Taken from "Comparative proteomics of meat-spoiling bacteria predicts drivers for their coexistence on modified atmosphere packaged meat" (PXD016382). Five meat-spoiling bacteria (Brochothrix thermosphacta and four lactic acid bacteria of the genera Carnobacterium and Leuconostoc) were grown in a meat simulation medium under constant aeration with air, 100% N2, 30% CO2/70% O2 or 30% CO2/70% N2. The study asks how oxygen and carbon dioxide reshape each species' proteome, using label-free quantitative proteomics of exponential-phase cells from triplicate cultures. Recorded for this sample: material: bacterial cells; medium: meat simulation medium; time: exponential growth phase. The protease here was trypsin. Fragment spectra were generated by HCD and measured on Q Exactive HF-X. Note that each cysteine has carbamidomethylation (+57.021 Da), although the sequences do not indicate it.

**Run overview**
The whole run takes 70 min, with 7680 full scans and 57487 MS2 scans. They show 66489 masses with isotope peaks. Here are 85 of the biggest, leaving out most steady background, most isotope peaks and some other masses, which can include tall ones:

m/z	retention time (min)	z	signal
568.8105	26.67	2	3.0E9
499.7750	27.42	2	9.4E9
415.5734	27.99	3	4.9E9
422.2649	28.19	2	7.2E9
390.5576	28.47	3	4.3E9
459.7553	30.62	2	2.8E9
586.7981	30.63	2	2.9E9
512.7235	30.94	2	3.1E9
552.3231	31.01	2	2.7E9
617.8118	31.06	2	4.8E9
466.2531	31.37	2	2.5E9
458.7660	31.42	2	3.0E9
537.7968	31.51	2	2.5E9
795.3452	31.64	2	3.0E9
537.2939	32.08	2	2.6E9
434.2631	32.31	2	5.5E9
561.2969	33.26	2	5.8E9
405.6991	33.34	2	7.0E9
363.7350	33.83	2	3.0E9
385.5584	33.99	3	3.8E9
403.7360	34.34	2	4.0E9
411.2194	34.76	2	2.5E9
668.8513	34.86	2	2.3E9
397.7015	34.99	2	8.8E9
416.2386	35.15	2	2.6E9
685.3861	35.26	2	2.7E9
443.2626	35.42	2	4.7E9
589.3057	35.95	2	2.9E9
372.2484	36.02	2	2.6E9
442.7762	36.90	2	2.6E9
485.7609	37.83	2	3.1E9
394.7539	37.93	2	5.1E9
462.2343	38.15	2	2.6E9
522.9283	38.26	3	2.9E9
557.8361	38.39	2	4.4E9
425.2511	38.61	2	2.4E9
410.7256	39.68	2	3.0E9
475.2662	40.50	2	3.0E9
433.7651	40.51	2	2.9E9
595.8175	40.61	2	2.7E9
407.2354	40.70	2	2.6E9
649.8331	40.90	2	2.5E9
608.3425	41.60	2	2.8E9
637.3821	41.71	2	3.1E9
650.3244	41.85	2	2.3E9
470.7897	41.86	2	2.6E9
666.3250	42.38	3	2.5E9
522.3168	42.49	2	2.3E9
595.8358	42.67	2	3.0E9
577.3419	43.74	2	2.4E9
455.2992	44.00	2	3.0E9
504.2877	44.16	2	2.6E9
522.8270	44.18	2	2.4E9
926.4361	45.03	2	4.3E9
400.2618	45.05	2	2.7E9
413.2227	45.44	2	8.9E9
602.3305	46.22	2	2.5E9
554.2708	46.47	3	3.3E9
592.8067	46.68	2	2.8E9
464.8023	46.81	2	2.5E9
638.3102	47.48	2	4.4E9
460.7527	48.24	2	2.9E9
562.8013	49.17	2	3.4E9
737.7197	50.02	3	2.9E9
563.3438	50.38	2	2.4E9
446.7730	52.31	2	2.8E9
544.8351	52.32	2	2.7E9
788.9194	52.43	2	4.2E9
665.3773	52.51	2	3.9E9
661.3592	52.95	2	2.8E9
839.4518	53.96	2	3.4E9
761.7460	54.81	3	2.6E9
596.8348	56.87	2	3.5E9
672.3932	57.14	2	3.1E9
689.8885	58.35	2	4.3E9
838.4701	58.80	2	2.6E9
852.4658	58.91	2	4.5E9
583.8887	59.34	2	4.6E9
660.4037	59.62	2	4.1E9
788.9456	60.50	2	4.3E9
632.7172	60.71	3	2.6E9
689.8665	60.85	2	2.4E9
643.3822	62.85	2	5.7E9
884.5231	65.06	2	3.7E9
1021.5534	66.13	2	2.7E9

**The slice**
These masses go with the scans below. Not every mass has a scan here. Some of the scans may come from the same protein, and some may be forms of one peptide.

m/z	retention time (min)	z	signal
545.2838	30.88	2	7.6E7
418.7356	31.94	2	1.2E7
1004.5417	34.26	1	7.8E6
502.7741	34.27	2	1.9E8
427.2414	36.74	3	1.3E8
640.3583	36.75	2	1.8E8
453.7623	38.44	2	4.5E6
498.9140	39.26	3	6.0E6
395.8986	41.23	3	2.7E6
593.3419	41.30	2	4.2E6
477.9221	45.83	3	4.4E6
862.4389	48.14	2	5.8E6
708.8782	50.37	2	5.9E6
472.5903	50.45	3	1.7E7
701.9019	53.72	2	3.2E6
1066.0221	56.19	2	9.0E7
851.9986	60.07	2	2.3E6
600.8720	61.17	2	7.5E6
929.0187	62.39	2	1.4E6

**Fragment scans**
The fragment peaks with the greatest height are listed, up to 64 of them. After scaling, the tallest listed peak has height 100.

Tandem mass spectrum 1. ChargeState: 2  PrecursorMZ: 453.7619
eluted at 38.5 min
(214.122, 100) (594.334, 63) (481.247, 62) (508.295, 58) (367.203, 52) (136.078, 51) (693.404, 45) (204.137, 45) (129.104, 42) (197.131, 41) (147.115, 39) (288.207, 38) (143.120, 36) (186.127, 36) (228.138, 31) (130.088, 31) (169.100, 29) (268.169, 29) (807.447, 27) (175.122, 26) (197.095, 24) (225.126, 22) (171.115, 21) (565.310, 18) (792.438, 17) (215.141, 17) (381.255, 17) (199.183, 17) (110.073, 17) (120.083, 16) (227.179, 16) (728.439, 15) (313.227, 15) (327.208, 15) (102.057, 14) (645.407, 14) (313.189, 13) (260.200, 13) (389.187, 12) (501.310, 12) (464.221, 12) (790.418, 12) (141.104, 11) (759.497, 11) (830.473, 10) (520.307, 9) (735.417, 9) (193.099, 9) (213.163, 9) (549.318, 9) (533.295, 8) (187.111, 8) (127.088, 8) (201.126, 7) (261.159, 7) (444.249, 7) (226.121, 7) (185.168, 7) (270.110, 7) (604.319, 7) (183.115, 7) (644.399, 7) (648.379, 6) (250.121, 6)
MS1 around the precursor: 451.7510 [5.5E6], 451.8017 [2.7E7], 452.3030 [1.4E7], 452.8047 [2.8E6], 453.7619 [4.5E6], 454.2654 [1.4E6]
Peak identities:
y1 +K: 147.115
y7: 693.404
b2 +NV: 214.122
b3 +I: 327.208
y1-17: 130.088
y2-17: 201.126
b2-17: 197.095
a2: 186.127
immonium F: 120.083
Possible identities:
1) NVIAGSFAK 75%

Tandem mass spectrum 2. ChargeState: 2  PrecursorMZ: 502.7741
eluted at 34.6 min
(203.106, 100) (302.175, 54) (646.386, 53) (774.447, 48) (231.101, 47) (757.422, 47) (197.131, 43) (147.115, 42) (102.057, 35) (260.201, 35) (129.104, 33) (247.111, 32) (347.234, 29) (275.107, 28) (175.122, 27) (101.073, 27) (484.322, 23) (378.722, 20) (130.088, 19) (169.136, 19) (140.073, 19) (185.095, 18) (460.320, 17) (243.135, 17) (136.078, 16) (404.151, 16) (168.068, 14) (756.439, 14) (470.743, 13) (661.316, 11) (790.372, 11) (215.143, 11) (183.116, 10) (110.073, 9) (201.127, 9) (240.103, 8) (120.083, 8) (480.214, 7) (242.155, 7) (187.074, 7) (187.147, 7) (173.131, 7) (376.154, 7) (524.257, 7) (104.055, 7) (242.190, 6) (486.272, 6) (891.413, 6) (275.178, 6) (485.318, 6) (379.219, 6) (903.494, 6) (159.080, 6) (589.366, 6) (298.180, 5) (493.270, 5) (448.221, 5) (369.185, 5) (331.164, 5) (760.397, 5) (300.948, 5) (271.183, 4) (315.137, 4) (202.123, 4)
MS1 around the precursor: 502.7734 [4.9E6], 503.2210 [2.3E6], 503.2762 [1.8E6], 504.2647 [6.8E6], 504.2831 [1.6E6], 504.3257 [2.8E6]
Peak identities:
y1 +K: 147.115
y2 +L: 260.201
y3 +S: 347.234
y4 +L: 460.320
y5 +E: 589.366
y6 +G: 646.386
y7 +Q: 774.447
y8 +E: 903.494
b2 +TE: 231.101
y1-18: 129.104
y1-17: 130.088
y2-18: 242.190
y7-18: 756.439
y7-17: 757.422
y7-18^2: 378.722
a2: 203.106
a3: 331.164
int GE-28: 159.080
int LS-28: 173.131
int LS-18: 183.116
int GE: 187.074
int LS: 201.127
int EL-28: 215.143
int EL: 243.135
int EQG: 315.137
immonium Q: 101.073
immonium E: 102.057
Possible identities:
1) TEQGELSLK 99%

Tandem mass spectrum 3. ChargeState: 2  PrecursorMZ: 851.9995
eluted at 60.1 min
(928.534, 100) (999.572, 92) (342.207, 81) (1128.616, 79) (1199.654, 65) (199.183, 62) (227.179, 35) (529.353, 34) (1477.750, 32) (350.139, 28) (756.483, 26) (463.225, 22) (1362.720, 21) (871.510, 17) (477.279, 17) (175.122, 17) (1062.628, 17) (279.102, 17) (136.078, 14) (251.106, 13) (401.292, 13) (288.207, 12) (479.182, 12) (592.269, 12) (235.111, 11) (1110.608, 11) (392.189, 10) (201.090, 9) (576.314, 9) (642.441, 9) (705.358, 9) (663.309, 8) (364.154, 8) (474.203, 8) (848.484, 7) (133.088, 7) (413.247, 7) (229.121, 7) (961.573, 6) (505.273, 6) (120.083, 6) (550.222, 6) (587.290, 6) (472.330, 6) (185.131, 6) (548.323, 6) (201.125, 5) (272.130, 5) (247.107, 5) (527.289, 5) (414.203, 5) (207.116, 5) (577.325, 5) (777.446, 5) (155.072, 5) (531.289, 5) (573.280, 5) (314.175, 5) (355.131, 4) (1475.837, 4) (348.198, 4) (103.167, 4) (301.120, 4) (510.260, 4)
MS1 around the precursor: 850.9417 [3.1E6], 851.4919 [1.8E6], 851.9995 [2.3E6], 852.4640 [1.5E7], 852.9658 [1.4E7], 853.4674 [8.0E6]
Peak identities:
y5: 577.325
y7 +SL: 777.446
y8 +A: 848.484
y9 +L: 961.573
y10 +T: 1062.628
b2 +LI: 227.179
b3 +D: 342.207
b4 +A: 413.247
b5 +N: 527.289
b5-17: 510.260
a2: 199.183
Possible identities:
1) LIDANITLASLTLTDK via the M+1 peak 99%

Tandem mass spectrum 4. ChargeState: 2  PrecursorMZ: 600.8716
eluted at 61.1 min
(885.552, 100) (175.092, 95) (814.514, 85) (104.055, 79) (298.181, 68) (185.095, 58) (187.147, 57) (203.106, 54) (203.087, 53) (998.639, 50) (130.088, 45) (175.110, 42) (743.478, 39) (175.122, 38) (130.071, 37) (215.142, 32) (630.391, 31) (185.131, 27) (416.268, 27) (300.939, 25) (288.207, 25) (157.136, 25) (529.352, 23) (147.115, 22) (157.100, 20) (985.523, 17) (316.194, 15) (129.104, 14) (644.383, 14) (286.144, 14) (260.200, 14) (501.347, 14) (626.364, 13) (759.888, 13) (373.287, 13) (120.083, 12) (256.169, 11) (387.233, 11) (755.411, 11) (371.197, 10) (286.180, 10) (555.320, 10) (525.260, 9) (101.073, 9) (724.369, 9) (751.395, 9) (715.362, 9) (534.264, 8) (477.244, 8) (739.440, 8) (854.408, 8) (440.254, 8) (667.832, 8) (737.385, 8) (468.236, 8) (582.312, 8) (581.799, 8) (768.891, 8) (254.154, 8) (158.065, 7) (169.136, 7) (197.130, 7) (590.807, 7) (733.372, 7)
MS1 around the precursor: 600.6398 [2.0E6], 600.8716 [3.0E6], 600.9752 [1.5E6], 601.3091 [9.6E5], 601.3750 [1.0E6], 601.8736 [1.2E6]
Peak identities:
y1 +K: 147.115
y2 +L: 260.200
y3 +L: 373.287
y4 +Q: 501.347
y5 +E: 630.391
y6 +I: 743.478
y7 +A: 814.514
y8 +A: 885.552
y9 +L: 998.639
b2 +TT: 203.106
b3 +L: 316.194
b4 +A: 387.233
y1-18: 129.104
y1-17: 130.088
b2-18: 185.095
b3-18: 298.181
b5-18: 440.254
a2: 175.110
int LA-28: 157.136
int LA: 185.131
int TL-28: 187.147
int TL-18: 197.130
int TL: 215.142
int LAA: 256.169
int TLA: 286.180
int IEQ: 371.197
immonium Q: 101.073
Possible identities:
1) TTLAAIEQLLK 99%

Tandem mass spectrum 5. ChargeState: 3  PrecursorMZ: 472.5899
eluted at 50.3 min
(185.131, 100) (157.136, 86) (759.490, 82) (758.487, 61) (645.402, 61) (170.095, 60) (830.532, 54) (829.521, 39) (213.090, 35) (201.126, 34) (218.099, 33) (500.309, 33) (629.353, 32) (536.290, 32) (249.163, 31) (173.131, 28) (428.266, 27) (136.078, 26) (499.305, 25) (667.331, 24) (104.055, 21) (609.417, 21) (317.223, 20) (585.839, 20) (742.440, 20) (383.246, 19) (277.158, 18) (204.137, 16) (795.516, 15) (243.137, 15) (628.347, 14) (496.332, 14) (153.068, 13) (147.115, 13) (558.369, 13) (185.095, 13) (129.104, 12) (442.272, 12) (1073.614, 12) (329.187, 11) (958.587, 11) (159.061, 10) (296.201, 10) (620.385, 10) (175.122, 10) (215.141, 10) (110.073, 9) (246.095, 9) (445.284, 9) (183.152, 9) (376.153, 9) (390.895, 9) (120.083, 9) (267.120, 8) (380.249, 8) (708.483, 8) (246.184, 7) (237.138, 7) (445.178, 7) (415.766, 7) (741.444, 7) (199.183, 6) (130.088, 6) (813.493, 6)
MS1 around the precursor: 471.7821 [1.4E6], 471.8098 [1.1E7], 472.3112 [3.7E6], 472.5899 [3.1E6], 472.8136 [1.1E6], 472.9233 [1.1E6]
Peak identities:
y1 +K: 147.115
y2 +V: 246.184
y3 +H: 383.246
y4 +I: 496.332
y5 +L: 609.417
y6 +V: 708.483
y7 +S: 795.516
y8 +Y: 958.587
y9 +D: 1073.614
y10^2 +P: 585.839
y10^3: 390.895
b2 +NM: 246.095
y1-18: 129.104
y1-17: 130.088
a2: 218.099
immonium M: 104.055
immonium H: 110.073
immonium Y: 136.078
Possible identities:
1) NMPDYSVLIHVK 99%
Probable second peptide in the scan: IAISLQIGK (2+, m/z 471.81): b2 185.131, y2 204.137, y3 317.223, y4 445.284, y5 558.369, y6 645.402, y7 758.487, y8 829.521

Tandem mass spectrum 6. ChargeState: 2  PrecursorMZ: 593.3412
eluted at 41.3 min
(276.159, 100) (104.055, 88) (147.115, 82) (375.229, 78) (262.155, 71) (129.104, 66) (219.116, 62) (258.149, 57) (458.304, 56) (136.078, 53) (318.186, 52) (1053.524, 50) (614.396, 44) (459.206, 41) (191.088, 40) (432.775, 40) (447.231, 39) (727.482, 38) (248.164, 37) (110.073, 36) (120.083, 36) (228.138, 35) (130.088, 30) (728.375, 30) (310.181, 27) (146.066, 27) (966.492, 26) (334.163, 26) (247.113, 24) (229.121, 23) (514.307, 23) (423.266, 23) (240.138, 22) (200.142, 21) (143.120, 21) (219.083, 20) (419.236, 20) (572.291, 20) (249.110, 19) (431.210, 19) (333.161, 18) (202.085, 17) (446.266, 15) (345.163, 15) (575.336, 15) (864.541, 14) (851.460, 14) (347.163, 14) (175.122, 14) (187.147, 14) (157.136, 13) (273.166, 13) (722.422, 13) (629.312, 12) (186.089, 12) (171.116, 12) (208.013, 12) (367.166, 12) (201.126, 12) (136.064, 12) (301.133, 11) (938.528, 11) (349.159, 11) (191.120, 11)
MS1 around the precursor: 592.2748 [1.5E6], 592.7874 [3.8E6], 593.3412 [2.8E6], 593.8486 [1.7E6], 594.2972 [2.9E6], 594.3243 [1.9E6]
Peak identities:
y1 +K: 147.115
y2 +T: 248.164
y4 +PL: 458.304
y6 +GV: 614.396
y7 +I: 727.482
y8 +H: 864.541
y8^2: 432.775
y9^2 +Y: 514.307
b4: 459.206
b5 +I: 572.291
b6 +G: 629.312
b9 +VPL: 938.528
y1-18: 129.104
y1-17: 130.088
a4: 431.210
immonium H: 110.073
immonium Y: 136.078
Possible identities:
1) SAYHIGVPLTK 99%

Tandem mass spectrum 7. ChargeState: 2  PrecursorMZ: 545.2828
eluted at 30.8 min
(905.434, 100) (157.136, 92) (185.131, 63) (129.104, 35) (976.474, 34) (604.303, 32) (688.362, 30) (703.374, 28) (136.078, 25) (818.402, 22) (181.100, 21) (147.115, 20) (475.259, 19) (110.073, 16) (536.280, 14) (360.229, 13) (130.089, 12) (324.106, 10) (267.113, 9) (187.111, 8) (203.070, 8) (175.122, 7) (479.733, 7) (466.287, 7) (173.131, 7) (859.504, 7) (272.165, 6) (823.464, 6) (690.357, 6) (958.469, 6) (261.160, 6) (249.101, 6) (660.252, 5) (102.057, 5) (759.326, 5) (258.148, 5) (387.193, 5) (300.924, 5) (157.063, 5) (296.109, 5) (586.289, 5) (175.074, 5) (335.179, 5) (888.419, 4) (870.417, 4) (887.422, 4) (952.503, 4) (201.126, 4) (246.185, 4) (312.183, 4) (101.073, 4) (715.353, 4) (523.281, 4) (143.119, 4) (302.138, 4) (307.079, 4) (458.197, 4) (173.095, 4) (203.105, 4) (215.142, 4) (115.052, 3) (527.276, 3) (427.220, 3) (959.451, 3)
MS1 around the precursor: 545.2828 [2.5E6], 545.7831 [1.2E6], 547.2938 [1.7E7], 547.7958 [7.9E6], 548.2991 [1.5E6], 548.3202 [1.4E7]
Peak identities:
y1 +K: 147.115
y2 +V: 246.185
y3 +N: 360.229
y4 +D: 475.259
y5 +E: 604.303
y6 +V: 703.374
y7 +D: 818.402
y8 +S: 905.434
y9 +A: 976.474
b2 +LA: 185.131
b3 +S: 272.165
b4 +D: 387.193
y1-18: 129.104
y1-17: 130.089
y5-18: 586.289
y8-18: 887.422
y9-18: 958.469
y9-17: 959.451
y9-18^2: 479.733
a2: 157.136
p-18^2: 536.280
int SD-28: 175.074
int SD: 203.070
int SDV: 302.138
int VEDN: 458.197
immonium E: 102.057
y8-18 isotope: 888.419
Possible identities:
1) LASDVEDNVK 99%

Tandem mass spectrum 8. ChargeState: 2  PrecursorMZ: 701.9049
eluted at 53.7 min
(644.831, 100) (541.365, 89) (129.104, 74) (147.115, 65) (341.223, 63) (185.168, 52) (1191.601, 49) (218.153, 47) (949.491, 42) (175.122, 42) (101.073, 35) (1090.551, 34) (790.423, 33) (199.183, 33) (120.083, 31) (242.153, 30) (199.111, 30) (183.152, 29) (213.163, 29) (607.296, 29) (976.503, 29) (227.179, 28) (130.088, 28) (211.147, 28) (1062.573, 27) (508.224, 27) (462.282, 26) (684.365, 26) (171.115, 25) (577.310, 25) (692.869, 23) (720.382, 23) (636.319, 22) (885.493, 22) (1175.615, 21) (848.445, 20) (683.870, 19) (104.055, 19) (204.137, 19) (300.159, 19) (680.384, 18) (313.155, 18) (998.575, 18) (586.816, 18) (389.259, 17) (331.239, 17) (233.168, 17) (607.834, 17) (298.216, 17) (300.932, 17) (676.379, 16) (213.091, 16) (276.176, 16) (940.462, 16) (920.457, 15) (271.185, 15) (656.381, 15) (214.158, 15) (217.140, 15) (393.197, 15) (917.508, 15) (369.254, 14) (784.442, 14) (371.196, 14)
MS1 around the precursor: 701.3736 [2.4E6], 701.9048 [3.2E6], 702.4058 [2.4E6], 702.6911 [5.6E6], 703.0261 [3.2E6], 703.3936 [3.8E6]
Peak identities:
y1 +R: 175.122
y3 +AM[Oxidation]: 393.197
y4 +D: 508.224
y5 +V: 607.296
y6 +L: 720.382
y7 +Q: 848.445
y8 +T: 949.491
y9 +L: 1062.573
b2 +VI: 213.163
b3 +Q: 341.223
y6-64: 656.381
y7-64: 784.442
y8-64: 885.493
y9-64: 998.575
y10-18^2: 586.816
a2: 185.168
immonium Q: 101.073
immonium M: 104.055
Possible identities:
1) VIQLTQLVDAM[Oxidation]R 90%
Probable second peptide in the scan: IPTNWNVDMLAK (2+, m/z 701.37): y1 147.115, b2 211.147, y2 218.153, y3 331.239, y4 462.282, y5 577.310, y6 676.379, y7 790.423, b8 940.462, y8 976.503, y9 1090.551, y10 1191.601

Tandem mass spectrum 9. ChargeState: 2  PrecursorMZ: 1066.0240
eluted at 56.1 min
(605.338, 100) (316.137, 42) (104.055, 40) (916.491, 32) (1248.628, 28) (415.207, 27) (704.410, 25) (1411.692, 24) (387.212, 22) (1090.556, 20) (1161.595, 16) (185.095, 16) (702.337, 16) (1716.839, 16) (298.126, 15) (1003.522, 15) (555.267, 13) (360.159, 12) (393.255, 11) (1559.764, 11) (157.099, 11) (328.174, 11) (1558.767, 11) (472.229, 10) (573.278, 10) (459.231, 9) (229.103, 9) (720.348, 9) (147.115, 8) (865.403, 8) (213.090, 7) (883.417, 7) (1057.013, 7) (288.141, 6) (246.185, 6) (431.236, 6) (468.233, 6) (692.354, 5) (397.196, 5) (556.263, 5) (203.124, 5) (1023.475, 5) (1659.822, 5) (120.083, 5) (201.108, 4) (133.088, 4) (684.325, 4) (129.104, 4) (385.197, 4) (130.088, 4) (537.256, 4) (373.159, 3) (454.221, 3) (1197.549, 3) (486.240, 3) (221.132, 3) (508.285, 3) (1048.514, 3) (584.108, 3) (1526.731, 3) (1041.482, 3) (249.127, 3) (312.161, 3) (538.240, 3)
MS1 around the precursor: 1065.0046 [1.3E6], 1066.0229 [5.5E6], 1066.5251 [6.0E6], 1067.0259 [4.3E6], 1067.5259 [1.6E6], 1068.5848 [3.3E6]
Peak identities:
y1 +K: 147.115
y2 +V: 246.185
y3 +F: 393.255
y4 +D: 508.285
y5 +P: 605.338
y6 +V: 704.410
y8 +PD: 916.491
y9 +S: 1003.522
y10 +S: 1090.556
y11 +A: 1161.595
y12 +S: 1248.628
y13 +Y: 1411.692
y14 +F: 1558.767
y15 +T: 1659.822
y16 +G: 1716.839
b2 +SP: 185.095
b3 +M: 316.137
b4 +V: 415.207
b5 +G: 472.229
b6 +T: 573.278
b7 +F: 720.348
b8 +Y: 883.417
b10 +SA: 1041.482
y1-18: 129.104
y1-17: 130.088
b3-18: 298.126
b4-18: 397.196
b5-18: 454.221
b6-18: 555.267
b7-18: 702.337
b8-18: 865.403
b10-18: 1023.475
b12-18: 1197.549
a2: 157.099
a3: 288.141
a4: 387.212
a7: 692.354
p-18^2: 1057.013
int PM-28: 201.108
int PD: 213.090
int TF-28: 221.132
int PM: 229.103
int TF: 249.127
int PDV: 312.161
int PMV: 328.174
int PDF: 360.159
int PMVG: 385.197
int VPDF: 459.231
immonium M: 104.055
immonium F: 120.083
y14 isotope: 1559.764
Possible identities:
1) SPMVGTFYSASSPDVPDFVK 99%

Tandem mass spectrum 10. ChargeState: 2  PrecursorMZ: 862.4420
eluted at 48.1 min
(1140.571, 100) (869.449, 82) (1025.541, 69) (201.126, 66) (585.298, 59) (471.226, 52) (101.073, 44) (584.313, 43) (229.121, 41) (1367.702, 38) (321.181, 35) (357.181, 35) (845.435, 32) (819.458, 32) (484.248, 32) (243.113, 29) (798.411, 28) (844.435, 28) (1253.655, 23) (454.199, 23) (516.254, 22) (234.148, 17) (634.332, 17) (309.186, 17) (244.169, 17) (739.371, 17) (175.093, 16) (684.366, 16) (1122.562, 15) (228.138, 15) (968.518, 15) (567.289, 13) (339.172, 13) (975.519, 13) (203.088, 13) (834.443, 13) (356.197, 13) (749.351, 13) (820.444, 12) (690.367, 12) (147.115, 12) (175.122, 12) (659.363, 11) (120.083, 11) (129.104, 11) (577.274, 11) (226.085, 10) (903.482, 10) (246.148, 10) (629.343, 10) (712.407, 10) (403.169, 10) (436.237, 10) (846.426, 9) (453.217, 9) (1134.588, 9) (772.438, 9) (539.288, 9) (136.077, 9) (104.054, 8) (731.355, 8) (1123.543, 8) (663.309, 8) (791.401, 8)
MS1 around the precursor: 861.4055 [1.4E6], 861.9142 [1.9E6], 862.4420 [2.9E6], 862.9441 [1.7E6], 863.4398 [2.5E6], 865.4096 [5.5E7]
Peak identities:
y1 +K: 147.115
y2 +S: 234.148
y3 +S: 321.181
y4 +Y: 484.248
y5 +T: 585.298
y6 +V: 684.366
y7 +N: 798.411
y8 +A: 869.449
y9 +V: 968.518
y10 +G: 1025.541
y11 +N[Deamidated]: 1140.571
y12 +L: 1253.655
y13 +N: 1367.702
b2 +DL: 229.121
b3 +Q: 357.181
b4 +N: 471.226
b5 +L: 584.313
y1-18: 129.104
y11-17: 1123.543
b3-18: 339.172
b4-18: 453.217
b4-17: 454.199
b5-17: 567.289
b11-17: 1122.562
a2: 201.126
int NL: 228.138
int QN: 243.113
int LQN: 356.197
immonium Q: 101.073
immonium Y: 136.077
Possible identities:
1) DLQNLN[Deamidated]GVANVTYSSK 99%

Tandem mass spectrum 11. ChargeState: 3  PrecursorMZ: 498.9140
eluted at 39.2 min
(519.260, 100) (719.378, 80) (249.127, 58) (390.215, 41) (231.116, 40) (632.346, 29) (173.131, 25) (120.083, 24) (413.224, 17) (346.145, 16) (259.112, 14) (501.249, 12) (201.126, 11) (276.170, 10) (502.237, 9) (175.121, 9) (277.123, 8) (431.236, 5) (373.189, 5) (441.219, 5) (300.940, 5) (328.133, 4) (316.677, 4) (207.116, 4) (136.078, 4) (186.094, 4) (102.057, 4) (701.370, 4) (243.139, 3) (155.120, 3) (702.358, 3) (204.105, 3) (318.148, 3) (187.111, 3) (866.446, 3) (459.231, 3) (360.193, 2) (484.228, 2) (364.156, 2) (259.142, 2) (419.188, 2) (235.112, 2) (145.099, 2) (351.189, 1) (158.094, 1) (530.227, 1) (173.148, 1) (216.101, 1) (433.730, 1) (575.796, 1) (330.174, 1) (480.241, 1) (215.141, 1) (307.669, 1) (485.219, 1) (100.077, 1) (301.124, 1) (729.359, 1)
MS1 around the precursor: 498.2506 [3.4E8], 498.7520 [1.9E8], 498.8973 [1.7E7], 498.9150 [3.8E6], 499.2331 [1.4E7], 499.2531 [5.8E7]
Peak identities: none
Possible identities: no reliable match

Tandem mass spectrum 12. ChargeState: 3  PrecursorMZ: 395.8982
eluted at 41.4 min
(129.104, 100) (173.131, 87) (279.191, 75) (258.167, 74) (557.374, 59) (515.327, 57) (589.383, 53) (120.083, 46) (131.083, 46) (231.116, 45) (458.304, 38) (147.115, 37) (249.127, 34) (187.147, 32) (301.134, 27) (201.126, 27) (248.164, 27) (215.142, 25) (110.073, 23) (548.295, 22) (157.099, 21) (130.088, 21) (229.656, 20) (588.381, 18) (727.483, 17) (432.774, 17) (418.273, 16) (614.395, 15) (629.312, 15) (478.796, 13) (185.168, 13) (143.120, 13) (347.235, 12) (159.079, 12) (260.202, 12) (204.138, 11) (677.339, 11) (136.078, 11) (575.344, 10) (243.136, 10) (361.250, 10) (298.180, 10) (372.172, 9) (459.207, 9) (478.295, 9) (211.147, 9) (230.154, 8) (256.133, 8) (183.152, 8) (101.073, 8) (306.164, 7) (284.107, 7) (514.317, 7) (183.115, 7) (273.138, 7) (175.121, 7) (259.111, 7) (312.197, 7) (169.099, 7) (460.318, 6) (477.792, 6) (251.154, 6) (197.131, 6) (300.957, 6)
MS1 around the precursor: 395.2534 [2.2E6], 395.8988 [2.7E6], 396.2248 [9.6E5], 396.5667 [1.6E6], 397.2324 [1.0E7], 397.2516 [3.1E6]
Same neutral mass as scan 6, in a different charge state and at about the same time. The peaks in common include that scan's b4, b6, y1, y2, y4, y6, y7 and y8^2.
Peak identities:
y1 +K: 147.115
y2 +T: 248.164
y3 +L: 361.250
y4 +P: 458.304
y4^2: 229.656
y5 +V: 557.374
y5^2: 279.191
y6 +G: 614.395
y7 +I: 727.483
y8^2 +H: 432.774
b2 +SA: 159.079
b4 +YH: 459.207
b6 +IG: 629.312
y1-18: 129.104
y1-17: 130.088
y2-18: 230.154
a2: 131.083
int PLT: 312.197
int AYH: 372.172
immonium H: 110.073
immonium Y: 136.078
Possible identities:
1) SAYHIGVPLTK 99%

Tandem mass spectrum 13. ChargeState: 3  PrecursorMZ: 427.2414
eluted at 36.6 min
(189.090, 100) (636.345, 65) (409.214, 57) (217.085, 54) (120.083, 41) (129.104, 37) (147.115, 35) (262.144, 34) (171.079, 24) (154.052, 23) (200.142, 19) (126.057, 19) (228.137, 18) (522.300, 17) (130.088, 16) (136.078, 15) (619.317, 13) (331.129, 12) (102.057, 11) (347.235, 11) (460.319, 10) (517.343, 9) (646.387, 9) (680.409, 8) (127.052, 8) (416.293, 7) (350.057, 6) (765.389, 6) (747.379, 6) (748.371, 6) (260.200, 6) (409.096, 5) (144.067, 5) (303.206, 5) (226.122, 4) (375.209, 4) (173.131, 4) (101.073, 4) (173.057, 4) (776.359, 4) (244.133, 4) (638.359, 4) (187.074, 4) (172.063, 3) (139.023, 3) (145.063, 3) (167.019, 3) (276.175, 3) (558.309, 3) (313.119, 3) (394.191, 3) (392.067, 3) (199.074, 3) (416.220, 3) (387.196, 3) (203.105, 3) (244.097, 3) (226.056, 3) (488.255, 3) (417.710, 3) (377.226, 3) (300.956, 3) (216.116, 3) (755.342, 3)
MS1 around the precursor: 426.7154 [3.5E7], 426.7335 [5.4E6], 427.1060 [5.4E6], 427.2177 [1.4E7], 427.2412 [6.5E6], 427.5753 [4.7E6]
Relative to scan 2, this peptide measures about 275.17 Da heavier. Shared peaks include scan 2's y1, y2, y3, y4 and y6.
Peak identities:
y1 +K: 147.115
y2 +L: 260.200
y3 +S: 347.235
y4 +L: 460.319
y6 +GE: 646.387
b2 +FK: 276.175
b3 +T: 377.226
y1-18: 129.104
y1-17: 130.088
y10-17^2: 558.309
b4-18: 488.255
immonium Q: 101.073
immonium E: 102.057
immonium F: 120.083
Possible identities:
1) FKTEQGELSLK 99%
Probable second peptide in the scan: SENIFDK (2+, m/z 426.72): b2 217.085, y2 262.144, b3 331.129, y3 409.214, y4 522.300, y5 636.345, y6 765.389

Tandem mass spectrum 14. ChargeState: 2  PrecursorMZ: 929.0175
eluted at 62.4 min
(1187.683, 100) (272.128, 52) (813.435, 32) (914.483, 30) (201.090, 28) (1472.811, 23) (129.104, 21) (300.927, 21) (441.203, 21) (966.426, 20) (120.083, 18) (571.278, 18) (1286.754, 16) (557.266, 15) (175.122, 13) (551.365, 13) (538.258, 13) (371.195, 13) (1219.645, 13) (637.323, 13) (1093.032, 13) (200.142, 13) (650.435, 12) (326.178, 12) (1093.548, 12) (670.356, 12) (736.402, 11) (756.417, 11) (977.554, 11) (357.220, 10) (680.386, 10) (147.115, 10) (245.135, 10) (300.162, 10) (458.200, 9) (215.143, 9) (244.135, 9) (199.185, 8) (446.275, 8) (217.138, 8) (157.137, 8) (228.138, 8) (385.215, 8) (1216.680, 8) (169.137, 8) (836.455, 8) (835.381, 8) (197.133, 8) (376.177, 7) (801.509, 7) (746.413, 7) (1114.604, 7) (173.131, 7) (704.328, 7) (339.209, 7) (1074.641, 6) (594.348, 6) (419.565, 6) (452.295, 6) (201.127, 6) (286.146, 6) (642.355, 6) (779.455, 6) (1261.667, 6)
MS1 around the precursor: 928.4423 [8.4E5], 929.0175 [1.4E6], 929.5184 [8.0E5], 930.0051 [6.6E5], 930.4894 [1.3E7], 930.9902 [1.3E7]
Peak identities:
y1 +K: 147.115
y4 +FED: 538.258
y5 +V: 637.323
y6 +V: 736.402
y9 +GAI: 977.554
y11 +PI: 1187.683
y11^2: 594.348
y12 +V: 1286.754
y14 +GE: 1472.811
b2 +AE: 201.090
b3 +A: 272.128
b4 +I: 385.215
b6 +GE: 571.278
b7 +V: 670.356
y1-18: 129.104
a3: 244.135
a4: 357.220
a7: 642.355
int GEV: 286.146
int IGE: 300.162
int EVP: 326.178
int PIGA: 339.209
int EAIG: 371.195
int PIGAI: 452.295
int PIGAIV: 551.365
immonium F: 120.083
Possible identities:
1) AEAIGEVPIGAIVVFEDK 99%

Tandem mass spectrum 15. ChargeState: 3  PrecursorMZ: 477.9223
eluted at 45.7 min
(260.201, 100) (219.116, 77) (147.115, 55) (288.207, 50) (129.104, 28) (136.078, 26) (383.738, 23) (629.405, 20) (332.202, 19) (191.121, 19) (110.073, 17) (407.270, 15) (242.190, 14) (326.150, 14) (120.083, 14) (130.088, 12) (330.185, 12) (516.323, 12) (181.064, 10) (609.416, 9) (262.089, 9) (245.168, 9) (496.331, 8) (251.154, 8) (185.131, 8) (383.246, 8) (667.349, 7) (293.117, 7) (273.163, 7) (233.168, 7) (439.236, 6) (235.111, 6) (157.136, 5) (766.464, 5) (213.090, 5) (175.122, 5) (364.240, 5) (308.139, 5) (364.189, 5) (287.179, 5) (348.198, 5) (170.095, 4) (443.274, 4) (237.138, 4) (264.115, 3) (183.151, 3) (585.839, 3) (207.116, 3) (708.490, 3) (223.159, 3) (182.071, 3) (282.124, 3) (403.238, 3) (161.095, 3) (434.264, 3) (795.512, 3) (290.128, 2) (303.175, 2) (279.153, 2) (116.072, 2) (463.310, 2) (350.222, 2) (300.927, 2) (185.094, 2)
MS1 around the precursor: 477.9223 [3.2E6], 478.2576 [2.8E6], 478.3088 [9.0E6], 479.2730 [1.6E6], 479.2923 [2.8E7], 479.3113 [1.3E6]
Compared with scan 5, the neutral mass is about 16.00 Da heavier. Recurring here: scan 5's y1, y3, y4, y5, y6, y7 and y10^2. Shifted by that mass: scan 5's b2 to 262.089.
Peak identities:
y1 +K: 147.115
y3 +HV: 383.246
y4 +I: 496.331
y5 +L: 609.416
y6 +V: 708.490
y7 +S: 795.512
y10^2 +PDY: 585.839
b2 +NM[Oxidation]: 262.089
y1-18: 129.104
y1-17: 130.088
int IHV: 350.222
int LIH: 364.240
int VLIH: 463.310
immonium H: 110.073
immonium Y: 136.078
Possible identities:
1) NM[Oxidation]PDYSVLIHVK 99%

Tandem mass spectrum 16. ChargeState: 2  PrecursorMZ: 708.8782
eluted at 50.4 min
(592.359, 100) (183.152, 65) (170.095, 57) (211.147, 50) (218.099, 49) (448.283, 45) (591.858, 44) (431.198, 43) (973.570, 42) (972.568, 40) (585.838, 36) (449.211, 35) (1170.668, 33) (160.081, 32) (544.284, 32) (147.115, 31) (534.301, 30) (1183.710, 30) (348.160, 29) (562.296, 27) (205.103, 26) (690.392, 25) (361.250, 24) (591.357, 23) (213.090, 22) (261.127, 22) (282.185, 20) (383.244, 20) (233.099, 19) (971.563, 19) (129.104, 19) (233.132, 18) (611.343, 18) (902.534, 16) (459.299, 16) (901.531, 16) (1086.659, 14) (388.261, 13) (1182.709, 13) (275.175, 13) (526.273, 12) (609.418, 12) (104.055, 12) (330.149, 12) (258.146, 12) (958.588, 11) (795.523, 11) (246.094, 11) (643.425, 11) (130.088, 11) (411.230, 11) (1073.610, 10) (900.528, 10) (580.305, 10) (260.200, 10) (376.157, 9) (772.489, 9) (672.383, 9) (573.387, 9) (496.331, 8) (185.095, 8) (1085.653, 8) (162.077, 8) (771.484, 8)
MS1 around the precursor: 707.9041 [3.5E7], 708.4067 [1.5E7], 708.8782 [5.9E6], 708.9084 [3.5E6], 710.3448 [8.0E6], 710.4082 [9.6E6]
Peak identities:
y1 +K: 147.115
y3 +HV: 383.244
y4 +I: 496.331
y5 +L: 609.418
y7 +SV: 795.523
y8 +Y: 958.588
y9 +D: 1073.610
y10 +P: 1170.668
y10^2: 585.838
b2 +NM: 246.094
y1-18: 129.104
y1-17: 130.088
a2: 218.099
immonium M: 104.055
Possible identities:
1) NMPDYSVLIHVK via the M+1 peak 90%

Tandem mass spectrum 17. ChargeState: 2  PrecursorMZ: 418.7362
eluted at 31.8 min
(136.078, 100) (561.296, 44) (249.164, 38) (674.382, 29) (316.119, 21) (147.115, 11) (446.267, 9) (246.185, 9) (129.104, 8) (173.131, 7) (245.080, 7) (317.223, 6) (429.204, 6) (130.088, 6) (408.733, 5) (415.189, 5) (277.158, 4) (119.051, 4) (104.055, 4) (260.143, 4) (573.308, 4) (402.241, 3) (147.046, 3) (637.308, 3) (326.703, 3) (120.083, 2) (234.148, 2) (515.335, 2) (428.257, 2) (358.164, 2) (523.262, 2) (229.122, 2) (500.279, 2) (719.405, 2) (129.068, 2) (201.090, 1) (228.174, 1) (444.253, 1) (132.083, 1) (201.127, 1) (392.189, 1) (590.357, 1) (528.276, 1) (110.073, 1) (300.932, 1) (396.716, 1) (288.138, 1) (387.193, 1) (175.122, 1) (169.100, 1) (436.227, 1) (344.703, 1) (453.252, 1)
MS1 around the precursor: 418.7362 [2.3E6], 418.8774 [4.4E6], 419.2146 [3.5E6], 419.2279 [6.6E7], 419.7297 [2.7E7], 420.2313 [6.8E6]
Peak identities:
y1 +K: 147.115
y2 +V: 246.185
y3 +A: 317.223
y4 +E: 446.267
b2 +YL: 277.158
y1-18: 129.104
y1-17: 130.088
y2-18: 228.174
y4-18: 428.257
a2: 249.164
int EA: 201.090
immonium Y: 136.078
Possible identities:
1) YLNEAVK 95%

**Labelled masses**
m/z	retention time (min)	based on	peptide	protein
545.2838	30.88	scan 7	LASDVEDNVK	ftsX
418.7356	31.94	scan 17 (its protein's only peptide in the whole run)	YLNEAVK	Sugar-binding domain-containing protein (A0AB35FZ24) (rests on one peptide)
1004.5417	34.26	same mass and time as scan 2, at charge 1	TEQGELSLK	accB
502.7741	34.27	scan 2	TEQGELSLK	accB
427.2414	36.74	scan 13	FKTEQGELSLK	accB
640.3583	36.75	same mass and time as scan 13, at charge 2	FKTEQGELSLK	accB
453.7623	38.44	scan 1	NVIAGSFAK (uncertain)	purC, if the peptide is right
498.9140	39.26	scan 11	unknown	-
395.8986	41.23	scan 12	SAYHIGVPLTK	Cation:proton antiporter (A0A291KGP4)
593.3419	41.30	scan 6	SAYHIGVPLTK	Cation:proton antiporter (A0A291KGP4)
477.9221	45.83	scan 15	NM[Oxidation]PDYSVLIHVK	acyP
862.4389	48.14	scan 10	DLQNLN[Deamidated]GVANVTYSSK	ftsX
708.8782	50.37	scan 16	NMPDYSVLIHVK via the M+1 peak	acyP
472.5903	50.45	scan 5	NMPDYSVLIHVK	acyP
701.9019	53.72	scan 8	VIQLTQLVDAM[Oxidation]R	Cation:proton antiporter (A0A291KGP4)
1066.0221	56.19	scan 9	SPMVGTFYSASSPDVPDFVK	accB
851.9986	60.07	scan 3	LIDANITLASLTLTDK via the M+1 peak	rRNA methyltransferase (A0A1D2KW20)
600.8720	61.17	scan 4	TTLAAIEQLLK	rRNA methyltransferase (A0A1D2KW20)
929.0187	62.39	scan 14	AEAIGEVPIGAIVVFEDK	tadA

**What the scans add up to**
- Scans 2, 9 and 13: 3 peptides of Biotin carboxyl carrier protein of acetyl-CoA carboxylase (accB, A0A1D2L755). These scans cover residues 24-34 and 81-100 of its 154 residues.
- Scans 3 and 4: 2 peptides of rRNA methyltransferase (CNY62_11485, A0A1D2KW20). These scans cover residues 65-80 and 120-130 of its 191 residues.
- Scans 6, 8 and 12: 2 peptides of Cation:proton antiporter (CNY62_07475, A0A291KGP4). These scans cover residues 95-105 and 141-152 of its 190 residues.
- Scans 7 and 10: 2 peptides of Cell division protein FtsX (ftsX, A0A2X0RF48). These scans cover residues 53-62 and 82-97 of its 296 residues.